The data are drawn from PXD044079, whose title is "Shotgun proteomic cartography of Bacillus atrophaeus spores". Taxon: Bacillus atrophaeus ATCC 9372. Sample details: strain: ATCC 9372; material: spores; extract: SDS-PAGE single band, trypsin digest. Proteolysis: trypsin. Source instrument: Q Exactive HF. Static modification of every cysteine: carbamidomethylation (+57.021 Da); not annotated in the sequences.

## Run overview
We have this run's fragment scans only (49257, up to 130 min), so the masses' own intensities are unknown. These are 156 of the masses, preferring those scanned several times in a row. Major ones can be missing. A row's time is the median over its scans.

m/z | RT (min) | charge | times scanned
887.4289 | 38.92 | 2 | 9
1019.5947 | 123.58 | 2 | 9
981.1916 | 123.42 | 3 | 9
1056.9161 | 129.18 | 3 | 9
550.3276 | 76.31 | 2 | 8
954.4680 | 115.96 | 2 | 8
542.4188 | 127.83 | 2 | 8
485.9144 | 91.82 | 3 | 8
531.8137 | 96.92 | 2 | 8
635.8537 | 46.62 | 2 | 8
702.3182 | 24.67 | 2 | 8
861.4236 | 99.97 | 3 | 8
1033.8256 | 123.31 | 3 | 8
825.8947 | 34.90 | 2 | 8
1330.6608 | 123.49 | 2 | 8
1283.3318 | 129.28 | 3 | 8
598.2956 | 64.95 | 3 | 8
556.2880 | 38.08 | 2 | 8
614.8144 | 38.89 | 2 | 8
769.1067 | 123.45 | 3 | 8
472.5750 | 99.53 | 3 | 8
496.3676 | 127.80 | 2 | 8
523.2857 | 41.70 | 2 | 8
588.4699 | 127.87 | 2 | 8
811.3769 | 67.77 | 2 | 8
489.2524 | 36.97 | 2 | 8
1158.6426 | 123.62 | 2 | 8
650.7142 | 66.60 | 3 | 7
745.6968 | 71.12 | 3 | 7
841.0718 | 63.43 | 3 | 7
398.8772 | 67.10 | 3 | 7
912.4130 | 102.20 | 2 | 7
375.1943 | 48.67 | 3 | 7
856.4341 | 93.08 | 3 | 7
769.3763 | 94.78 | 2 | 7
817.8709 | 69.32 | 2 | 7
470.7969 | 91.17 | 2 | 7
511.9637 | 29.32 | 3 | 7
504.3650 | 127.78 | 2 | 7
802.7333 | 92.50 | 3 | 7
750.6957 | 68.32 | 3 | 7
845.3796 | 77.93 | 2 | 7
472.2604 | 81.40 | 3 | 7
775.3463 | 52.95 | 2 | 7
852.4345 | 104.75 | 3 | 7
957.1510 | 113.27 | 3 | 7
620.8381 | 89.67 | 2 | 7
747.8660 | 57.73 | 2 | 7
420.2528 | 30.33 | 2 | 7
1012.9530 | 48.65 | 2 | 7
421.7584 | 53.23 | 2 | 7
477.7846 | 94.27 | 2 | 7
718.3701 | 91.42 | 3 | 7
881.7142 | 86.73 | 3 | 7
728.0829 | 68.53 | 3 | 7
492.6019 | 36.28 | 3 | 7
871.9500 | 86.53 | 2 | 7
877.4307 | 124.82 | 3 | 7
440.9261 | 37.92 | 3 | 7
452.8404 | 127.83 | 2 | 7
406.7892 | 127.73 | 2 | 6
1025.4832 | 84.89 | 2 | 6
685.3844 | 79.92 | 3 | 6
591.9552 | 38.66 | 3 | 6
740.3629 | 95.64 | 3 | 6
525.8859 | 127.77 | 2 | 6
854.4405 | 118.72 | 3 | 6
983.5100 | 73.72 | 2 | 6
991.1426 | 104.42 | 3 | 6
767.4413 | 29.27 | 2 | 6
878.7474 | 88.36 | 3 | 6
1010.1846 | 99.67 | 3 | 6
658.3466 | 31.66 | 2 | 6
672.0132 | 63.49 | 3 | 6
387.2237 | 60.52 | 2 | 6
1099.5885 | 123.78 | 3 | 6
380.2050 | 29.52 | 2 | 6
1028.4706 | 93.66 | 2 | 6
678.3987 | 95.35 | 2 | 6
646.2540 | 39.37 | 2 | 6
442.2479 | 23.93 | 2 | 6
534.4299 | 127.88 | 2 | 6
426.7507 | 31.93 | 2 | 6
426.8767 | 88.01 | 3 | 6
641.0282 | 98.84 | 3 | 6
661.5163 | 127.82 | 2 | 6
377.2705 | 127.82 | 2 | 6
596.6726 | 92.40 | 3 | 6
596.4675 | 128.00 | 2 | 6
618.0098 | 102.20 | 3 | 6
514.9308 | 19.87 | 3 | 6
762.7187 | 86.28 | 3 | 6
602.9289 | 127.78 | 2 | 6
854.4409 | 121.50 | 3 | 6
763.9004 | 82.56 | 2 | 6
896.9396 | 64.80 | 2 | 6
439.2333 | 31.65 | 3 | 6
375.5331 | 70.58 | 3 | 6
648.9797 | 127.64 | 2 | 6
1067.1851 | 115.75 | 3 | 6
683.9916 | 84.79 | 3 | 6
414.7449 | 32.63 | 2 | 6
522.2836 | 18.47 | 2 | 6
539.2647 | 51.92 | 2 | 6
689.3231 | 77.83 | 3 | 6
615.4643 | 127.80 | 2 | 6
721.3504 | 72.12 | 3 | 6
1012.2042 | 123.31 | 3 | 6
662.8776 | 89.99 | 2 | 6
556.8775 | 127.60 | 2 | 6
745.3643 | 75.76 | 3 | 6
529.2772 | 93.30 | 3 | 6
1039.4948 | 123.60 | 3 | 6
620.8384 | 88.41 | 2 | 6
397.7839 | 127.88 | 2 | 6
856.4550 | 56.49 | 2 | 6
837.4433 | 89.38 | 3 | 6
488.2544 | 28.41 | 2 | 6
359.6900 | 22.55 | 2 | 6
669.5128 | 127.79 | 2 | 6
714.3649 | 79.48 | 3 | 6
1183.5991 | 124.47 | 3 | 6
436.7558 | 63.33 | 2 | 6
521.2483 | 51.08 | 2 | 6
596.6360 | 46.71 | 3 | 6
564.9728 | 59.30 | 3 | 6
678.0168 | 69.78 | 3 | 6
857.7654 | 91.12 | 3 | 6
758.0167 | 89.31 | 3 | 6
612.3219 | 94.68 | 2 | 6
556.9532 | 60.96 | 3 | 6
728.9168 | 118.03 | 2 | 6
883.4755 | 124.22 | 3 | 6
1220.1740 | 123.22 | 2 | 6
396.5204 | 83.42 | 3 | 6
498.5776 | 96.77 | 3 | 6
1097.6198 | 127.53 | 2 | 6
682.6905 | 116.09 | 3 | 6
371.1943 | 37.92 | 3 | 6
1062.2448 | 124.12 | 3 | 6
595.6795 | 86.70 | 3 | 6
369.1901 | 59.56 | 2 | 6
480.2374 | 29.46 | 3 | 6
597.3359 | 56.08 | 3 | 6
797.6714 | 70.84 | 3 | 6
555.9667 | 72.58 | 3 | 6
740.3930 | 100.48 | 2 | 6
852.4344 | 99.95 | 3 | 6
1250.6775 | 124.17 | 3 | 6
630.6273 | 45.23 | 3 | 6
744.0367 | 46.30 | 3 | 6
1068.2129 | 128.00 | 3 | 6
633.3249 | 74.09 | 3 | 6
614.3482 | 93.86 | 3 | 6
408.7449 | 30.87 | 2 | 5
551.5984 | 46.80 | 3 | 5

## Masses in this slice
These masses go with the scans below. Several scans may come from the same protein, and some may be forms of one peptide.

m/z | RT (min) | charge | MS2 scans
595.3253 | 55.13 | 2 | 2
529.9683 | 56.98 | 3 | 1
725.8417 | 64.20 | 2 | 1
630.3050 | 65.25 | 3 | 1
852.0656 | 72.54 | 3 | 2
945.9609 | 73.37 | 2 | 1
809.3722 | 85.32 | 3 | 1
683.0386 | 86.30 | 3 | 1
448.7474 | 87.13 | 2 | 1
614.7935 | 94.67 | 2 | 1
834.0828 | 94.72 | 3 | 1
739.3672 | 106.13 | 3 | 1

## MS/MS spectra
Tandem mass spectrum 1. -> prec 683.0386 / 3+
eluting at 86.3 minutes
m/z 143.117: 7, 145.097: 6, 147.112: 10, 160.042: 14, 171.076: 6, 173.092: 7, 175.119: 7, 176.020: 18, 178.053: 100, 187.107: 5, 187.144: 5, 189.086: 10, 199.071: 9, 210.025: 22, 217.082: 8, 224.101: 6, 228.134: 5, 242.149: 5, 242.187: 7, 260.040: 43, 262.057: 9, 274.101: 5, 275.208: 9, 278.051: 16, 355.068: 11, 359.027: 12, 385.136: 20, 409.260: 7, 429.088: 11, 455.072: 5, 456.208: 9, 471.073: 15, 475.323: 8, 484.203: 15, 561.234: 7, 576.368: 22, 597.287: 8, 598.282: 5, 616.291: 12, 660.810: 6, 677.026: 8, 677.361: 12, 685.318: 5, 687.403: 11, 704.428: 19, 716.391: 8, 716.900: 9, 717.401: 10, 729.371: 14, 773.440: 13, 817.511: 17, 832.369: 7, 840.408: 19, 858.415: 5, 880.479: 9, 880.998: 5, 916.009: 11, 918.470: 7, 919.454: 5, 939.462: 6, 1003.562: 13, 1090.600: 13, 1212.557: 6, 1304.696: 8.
Annotation:
147.112 → y1
275.208 → y2
475.323 → y4
576.368 → y5
704.428 → y6
817.511 → y7
409.260 → y7²⁺
1003.562 → y9
1090.600 → y10
1304.696 → y12
716.900 → y13²⁺
773.440 → y14²⁺
880.479 → y16²⁺
916.009 → y17²⁺
217.082 → b2
858.415 → b8
687.403 → y6-NH3
199.071 → b2-H2O
385.136 → b4-H2O
484.203 → b5-H2O
597.287 → b6-H2O
840.408 → b8-H2O
939.462 → b9-H2O
1212.557 → b12-H2O
189.086 → a2
677.026 → p-H2O³⁺
677.361 → p-NH3³⁺
187.107 → internal-VS
242.149 → internal-LQ
242.187 → internal-IK
274.101 → internal-SAD
717.401 → y13²⁺ iso1
ID: ESADVIKDVSGELQTSIKK
Confidence: firm, 99%
Source protein: YtxH domain-containing protein (BATR1942_02625, A0ABM5LUE9)

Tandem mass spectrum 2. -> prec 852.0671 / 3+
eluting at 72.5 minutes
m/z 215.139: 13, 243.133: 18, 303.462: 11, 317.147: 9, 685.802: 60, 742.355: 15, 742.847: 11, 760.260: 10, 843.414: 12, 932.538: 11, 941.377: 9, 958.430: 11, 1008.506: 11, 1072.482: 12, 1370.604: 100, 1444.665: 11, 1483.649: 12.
Annotation:
1370.604 → y12
685.802 → y12²⁺
742.355 → y13²⁺
243.133 → b2
958.430 → b9
215.139 → a2
ID: IEQAGADCLLIPGDVGDEEHCKK
Confidence: tentative, 60%
Could also be: none of these (tentative, 40%)
Source protein: NAD(P)-dependent dehydrogenase (BATR1942_02325, A0ABM5LUN3), if the peptide is right

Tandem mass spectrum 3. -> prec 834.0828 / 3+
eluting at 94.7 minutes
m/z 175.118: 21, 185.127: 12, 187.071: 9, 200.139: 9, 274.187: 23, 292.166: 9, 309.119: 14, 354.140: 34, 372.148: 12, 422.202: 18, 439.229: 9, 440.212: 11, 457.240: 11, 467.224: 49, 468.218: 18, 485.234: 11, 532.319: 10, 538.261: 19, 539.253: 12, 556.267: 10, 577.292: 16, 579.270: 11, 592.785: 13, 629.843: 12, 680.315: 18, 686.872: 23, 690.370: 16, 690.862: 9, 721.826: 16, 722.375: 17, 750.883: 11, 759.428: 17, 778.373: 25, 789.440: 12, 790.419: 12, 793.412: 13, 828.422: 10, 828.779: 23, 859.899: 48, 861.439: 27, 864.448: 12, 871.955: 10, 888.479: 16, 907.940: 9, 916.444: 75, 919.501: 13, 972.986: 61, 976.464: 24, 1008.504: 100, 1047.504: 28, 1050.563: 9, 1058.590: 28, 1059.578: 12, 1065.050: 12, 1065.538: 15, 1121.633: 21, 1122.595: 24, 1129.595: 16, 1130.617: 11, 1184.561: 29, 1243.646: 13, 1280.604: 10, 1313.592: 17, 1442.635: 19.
Annotation:
175.118 → y1
532.319 → y4
861.439 → y7
976.464 → y8
1047.504 → y9
1184.561 → y10
592.785 → y10²⁺
1313.592 → y11
1442.635 → y12
721.826 → y12²⁺
778.373 → y13²⁺
859.899 → y14²⁺
916.444 → y15²⁺
972.986 → y16²⁺
1008.504 → y17²⁺
1065.050 → y18²⁺
187.071 → b2
372.148 → b4
485.234 → b5
556.267 → b6
1058.590 → b10
354.140 → b4-H2O
467.224 → b5-H2O
538.261 → b6-H2O
457.240 → a5
185.127 → internal-IA
ID: EGANIAILYLEEHADAEETKQR
Confidence: firm, 99%
Source protein: NAD(P)-dependent dehydrogenase (BATR1942_02325, A0ABM5LUN3)

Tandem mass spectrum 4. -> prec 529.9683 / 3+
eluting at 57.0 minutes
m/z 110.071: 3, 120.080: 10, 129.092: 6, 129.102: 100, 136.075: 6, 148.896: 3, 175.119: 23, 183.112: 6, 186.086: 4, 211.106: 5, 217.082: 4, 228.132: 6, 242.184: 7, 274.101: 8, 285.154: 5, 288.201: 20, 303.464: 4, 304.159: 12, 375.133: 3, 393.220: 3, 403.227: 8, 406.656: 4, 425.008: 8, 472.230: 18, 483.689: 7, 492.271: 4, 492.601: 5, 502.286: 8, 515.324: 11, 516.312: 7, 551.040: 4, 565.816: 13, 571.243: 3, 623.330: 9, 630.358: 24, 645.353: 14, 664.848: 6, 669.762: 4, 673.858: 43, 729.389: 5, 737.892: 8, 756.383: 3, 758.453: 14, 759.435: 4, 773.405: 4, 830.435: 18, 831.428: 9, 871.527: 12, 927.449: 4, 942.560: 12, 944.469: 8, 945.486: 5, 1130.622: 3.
Annotation:
175.119 → y1
515.324 → y4
630.358 → y5
758.453 → y6
871.527 → y7
942.560 → y8
1130.622 → y10
565.816 → y10²⁺
623.330 → y11²⁺
673.858 → y12²⁺
737.892 → y13²⁺
492.271 → y13³⁺
242.184 → b2
830.435 → b8
664.848 → y12-H2O²⁺
729.389 → y13-NH3²⁺
274.101 → internal-TDG
492.601 → y13³⁺ iso1
ID: LKTDGMALKDQLVR
Confidence: firm, 99%
Source protein: YtxH domain-containing protein (BATR1942_02625, A0ABM5LUE9)
Probable co-eluting peptide: LNGQEIDLR (2+), giving b2 228.132, b3 285.154, y2 288.201, y3 403.227, y4 516.312, y5 645.353, y6 773.405, y8 944.469

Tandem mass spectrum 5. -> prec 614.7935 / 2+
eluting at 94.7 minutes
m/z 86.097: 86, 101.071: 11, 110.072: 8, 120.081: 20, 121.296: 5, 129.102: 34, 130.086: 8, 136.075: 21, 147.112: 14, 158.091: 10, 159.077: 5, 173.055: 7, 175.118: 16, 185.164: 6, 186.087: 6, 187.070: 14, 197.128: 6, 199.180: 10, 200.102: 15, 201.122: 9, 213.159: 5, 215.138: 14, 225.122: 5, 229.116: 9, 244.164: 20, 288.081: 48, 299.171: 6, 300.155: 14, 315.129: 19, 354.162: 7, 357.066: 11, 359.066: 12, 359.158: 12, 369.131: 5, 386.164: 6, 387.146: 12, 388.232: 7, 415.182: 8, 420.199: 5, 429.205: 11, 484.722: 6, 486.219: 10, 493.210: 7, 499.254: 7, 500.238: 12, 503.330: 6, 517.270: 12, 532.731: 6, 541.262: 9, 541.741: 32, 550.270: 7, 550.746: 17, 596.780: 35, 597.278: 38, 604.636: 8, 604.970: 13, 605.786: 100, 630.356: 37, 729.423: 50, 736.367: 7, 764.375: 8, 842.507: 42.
Annotation: nothing assigned
ID: unassigned
Several fragments fit a peptide of similar m/z: DGDVLVLENVR (2+), giving b2 173.055, y1 175.118, b3 288.081, y3 388.232, b5 500.238, y4 517.270, y5 630.356, y6 729.423, y7 842.507

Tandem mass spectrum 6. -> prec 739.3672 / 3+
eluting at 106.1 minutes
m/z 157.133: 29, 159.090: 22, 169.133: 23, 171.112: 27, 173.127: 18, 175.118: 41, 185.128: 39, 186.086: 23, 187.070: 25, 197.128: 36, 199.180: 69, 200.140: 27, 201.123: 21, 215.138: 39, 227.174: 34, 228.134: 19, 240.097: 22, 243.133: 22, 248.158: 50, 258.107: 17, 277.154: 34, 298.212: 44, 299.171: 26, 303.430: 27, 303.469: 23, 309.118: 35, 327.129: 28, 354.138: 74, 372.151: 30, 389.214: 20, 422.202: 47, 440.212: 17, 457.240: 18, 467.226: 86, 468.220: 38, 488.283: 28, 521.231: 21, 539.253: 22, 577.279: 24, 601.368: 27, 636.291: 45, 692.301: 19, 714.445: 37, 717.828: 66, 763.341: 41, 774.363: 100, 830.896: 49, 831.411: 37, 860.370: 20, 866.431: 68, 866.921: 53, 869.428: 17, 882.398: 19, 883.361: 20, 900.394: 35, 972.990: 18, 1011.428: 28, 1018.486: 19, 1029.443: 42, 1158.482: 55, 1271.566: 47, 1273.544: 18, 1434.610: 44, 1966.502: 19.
Against scan 3, the neutral mass is about 284.15 Da lighter. The peaks in common include scan 3's b2 and b4. Moved by the same mass: that scan's y7 to 577.279 (y5 here), y8 to 692.301 (y6 here), y9 to 763.341 (y7 here), y10 to 900.394 (y8 here), y11 to 1029.443 (y9 here).
Annotation:
248.158 → y2
577.279 → y5
692.301 → y6
763.341 → y7
900.394 → y8
1029.443 → y9
1158.482 → y10
1271.566 → y11
636.291 → y11²⁺
1434.610 → y12
717.828 → y12²⁺
774.363 → y13²⁺
830.896 → y14²⁺
866.431 → y15²⁺
187.070 → b2
258.107 → b3
372.151 → b4
882.398 → y8-H2O
883.361 → y8-NH3
1011.428 → y9-H2O
240.097 → b3-H2O
354.138 → b4-H2O
467.226 → b5-H2O
539.253 → b6-NH3
157.133 → internal-IA-CO
185.128 → internal-IA
186.086 → internal-AN
199.180 → internal-IL-CO
200.140 → internal-NI-CO
215.138 → internal-LE-CO
227.174 → internal-IL
228.134 → internal-NI
243.133 → internal-LE
277.154 → internal-LY
298.212 → internal-IAI
299.171 → internal-ANI
ID: EGANIAILYLEEHADAEETK
Confidence: good, 90%
Source protein: NAD(P)-dependent dehydrogenase (BATR1942_02325, A0ABM5LUN3)

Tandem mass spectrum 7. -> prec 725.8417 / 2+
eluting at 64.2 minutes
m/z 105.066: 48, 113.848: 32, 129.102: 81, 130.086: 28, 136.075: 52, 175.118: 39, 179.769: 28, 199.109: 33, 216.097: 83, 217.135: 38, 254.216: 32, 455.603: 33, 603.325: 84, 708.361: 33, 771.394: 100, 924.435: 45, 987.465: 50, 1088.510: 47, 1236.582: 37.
Annotation:
175.118 → y1
771.394 → y7
987.465 → y9
1088.510 → y10
216.097 → b2
ID: SQFTSEPAEDLAR
Confidence: good, 90%
Source protein: Aspartate aminotransferase family protein (BATR1942_08590, A0ABN3Z9A9)

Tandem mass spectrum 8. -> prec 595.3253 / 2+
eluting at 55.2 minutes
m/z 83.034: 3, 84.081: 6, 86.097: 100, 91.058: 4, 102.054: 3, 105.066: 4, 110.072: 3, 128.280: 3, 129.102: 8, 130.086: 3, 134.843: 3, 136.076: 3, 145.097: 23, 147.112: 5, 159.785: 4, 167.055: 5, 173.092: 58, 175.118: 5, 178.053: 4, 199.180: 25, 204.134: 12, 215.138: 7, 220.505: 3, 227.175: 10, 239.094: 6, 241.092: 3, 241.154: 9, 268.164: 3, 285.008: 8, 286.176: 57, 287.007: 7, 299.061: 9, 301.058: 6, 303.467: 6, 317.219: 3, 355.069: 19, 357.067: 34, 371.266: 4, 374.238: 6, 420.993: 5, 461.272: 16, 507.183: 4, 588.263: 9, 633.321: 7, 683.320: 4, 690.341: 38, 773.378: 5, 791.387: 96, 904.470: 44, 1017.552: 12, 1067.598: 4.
Annotation:
147.112 → y1
204.134 → y2
317.219 → y3
374.238 → y4
461.272 → y5
633.321 → y7
690.341 → y8
791.387 → y9
904.470 → y10
1017.552 → y11
173.092 → b2
286.176 → b3
129.102 → y1-H2O
130.086 → y1-NH3
773.378 → y9-H2O
268.164 → b3-H2O
145.097 → a2
199.180 → internal-II-CO
215.138 → internal-IT
227.175 → internal-II
84.081 → immonium K-NH3
86.097 → immonium L/I
ID: TAIITGGDSGIGK
Confidence: firm, 99%
Source protein: NAD(P)-dependent dehydrogenase (BATR1942_02325, A0ABM5LUN3)

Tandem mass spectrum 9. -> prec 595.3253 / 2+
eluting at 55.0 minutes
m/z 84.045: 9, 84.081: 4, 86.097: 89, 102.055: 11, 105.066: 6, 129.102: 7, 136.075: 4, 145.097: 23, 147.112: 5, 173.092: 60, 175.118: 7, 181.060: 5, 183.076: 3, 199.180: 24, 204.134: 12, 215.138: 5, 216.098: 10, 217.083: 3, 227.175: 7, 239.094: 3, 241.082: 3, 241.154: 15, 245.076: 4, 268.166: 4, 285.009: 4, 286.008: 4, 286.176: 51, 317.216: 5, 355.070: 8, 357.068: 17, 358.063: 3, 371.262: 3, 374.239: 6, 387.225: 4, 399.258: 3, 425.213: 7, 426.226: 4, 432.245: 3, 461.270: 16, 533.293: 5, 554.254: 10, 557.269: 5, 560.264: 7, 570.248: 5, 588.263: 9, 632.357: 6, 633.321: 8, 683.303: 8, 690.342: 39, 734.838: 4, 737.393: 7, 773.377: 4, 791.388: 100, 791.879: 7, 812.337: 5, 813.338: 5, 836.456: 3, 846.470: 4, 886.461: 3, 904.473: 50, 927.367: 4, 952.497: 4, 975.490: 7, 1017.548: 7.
Same precursor as scan 8 and at about the same time. The peaks in common include that scan's y3, y4, y5, y7, y8, y9, y10 and y11.
Annotation:
147.112 → y1
204.134 → y2
317.216 → y3
374.239 → y4
461.270 → y5
633.321 → y7
690.342 → y8
791.388 → y9
904.473 → y10
1017.548 → y11
173.092 → b2
286.176 → b3
399.258 → b4
129.102 → y1-H2O
773.377 → y9-H2O
886.461 → y10-H2O
268.166 → b3-H2O
145.097 → a2
371.262 → a4
199.180 → internal-II-CO
215.138 → internal-IT
216.098 → internal-TGG
227.175 → internal-II
84.081 → immonium K-NH3
86.097 → immonium L/I
ID: TAIITGGDSGIGK
Confidence: firm, 99%
Source protein: NAD(P)-dependent dehydrogenase (BATR1942_02325, A0ABM5LUN3)

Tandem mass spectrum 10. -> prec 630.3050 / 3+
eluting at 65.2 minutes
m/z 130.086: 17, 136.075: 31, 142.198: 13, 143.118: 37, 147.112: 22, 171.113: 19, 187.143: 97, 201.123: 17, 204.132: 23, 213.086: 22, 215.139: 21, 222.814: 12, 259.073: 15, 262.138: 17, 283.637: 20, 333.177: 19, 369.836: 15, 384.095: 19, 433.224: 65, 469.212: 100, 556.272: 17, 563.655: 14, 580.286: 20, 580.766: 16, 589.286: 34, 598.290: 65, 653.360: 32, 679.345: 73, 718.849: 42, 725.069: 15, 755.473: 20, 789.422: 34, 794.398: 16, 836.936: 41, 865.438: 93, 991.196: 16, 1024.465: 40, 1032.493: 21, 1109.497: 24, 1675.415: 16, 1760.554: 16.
Annotation:
147.112 → y1
204.132 → y2
653.360 → y6
865.438 → y8
433.224 → y8²⁺
1109.497 → y10
259.073 → b2
469.212 → b4
679.345 → b6
1024.465 → b9
130.086 → y1-NH3
187.143 → internal-LT-CO
213.086 → internal-DP
215.139 → internal-LT
136.075 → immonium Y
ID: M[+15.9949]E[-18.0106]PLPLTEDPDYKGTGK
Confidence: good, 90%
Source protein: NAD(P)-dependent dehydrogenase (BATR1942_02325, A0ABM5LUN3)

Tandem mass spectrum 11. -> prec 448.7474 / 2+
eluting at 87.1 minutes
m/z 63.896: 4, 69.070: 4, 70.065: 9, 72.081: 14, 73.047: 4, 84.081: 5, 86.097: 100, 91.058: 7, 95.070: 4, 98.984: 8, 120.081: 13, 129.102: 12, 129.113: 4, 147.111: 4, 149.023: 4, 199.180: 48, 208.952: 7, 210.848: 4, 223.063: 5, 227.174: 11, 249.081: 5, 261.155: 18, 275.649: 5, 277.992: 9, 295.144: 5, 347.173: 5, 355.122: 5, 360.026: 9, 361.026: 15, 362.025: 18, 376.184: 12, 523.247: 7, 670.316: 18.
Annotation:
147.111 → y1
261.155 → y2
376.184 → y3
523.247 → y4
670.316 → y5
227.174 → b2
129.102 → y1-H2O
199.180 → a2
295.144 → internal-FF
84.081 → immonium K-NH3
86.097 → immonium L/I
120.081 → immonium F
ID: IIFFDNK
Confidence: firm, 99%
Source protein: Bacterial Pleckstrin homology domain-containing protein (BATR1942_08310, A0ABM5LXI0)

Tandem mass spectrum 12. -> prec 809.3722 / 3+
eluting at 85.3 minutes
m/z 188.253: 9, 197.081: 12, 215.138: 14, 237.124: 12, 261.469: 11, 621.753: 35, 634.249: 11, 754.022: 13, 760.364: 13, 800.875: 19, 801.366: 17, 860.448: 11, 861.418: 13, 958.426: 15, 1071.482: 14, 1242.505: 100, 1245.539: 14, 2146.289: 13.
Annotation:
1242.505 → y11
621.753 → y11²⁺
958.426 → b9
215.138 → a2
ID: IEQAGADCLLIPGDVGDEEHCK
Confidence: tentative, 60%
Could also be: none of these (tentative, 40%)
Source protein: NAD(P)-dependent dehydrogenase (BATR1942_02325, A0ABM5LUN3), if the peptide is right

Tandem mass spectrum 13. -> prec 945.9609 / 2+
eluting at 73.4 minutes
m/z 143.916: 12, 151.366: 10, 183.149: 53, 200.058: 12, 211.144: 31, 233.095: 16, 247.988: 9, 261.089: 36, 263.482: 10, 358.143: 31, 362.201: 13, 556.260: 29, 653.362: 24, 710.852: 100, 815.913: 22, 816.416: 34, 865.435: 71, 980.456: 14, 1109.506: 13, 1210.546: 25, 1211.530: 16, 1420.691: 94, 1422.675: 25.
Compared with scan 10, this peptide measures about 2.01 Da heavier. Recurring here: scan 10's y6, y8 and y10. Moved by the same mass: scan 10's b2 to 261.089.
Annotation:
362.201 → y4
653.362 → y6
865.435 → y8
980.456 → y9
1109.506 → y10
1210.546 → y11
1420.691 → y13
710.852 → y13²⁺
815.913 → y15²⁺
261.089 → b2
358.143 → b3
233.095 → a2
183.149 → internal-PL-CO
211.144 → internal-PL
556.260 → internal-PLTED
816.416 → y15²⁺ iso1
ID: MEPLPLTEDPDYKGTGK
Confidence: firm, 99%
Source protein: NAD(P)-dependent dehydrogenase (BATR1942_02325, A0ABM5LUN3)

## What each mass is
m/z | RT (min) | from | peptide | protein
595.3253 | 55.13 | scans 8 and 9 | TAIITGGDSGIGK | NAD(P)-dependent dehydrogenase (A0ABM5LUN3)
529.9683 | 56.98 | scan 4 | LKTDGMALKDQLVR | YtxH domain-containing protein (A0ABM5LUE9)
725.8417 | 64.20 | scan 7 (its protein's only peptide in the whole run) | SQFTSEPAEDLAR | Aspartate aminotransferase family protein (A0ABN3Z9A9) (rests on one peptide)
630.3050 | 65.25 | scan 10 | M[+15.9949]E[-18.0106]PLPLTEDPDYKGTGK | NAD(P)-dependent dehydrogenase (A0ABM5LUN3)
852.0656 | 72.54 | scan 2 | IEQAGADCLLIPGDVGDEEHCKK (uncertain) | NAD(P)-dependent dehydrogenase (A0ABM5LUN3), if the peptide is right
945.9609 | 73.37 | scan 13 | MEPLPLTEDPDYKGTGK | NAD(P)-dependent dehydrogenase (A0ABM5LUN3)
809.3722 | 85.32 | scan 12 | IEQAGADCLLIPGDVGDEEHCK (uncertain) | NAD(P)-dependent dehydrogenase (A0ABM5LUN3), if the peptide is right
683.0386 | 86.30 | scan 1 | ESADVIKDVSGELQTSIKK | YtxH domain-containing protein (A0ABM5LUE9)
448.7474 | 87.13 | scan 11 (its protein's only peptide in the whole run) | IIFFDNK | Bacterial Pleckstrin homology domain-containing protein (A0ABM5LXI0) (rests on one peptide)
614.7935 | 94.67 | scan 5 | no label | -
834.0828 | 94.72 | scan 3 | EGANIAILYLEEHADAEETKQR | NAD(P)-dependent dehydrogenase (A0ABM5LUN3)
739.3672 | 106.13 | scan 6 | EGANIAILYLEEHADAEETK | NAD(P)-dependent dehydrogenase (A0ABM5LUN3)

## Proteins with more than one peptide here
- Scans 1 and 4: 2 peptides of YtxH domain-containing protein (BATR1942_02625, A0ABM5LUE9). These scans cover residues 51-64 and 68-86 of its 118 residues.
- Scans 3, 6, 8, 9, 10 and 13: 4 peptides of NAD(P)-dependent dehydrogenase (BATR1942_02325, A0ABM5LUN3). These scans cover residues 26-42, 47-59 and 68-89 of its 289 residues. Scans 2 and 12 may belong here too.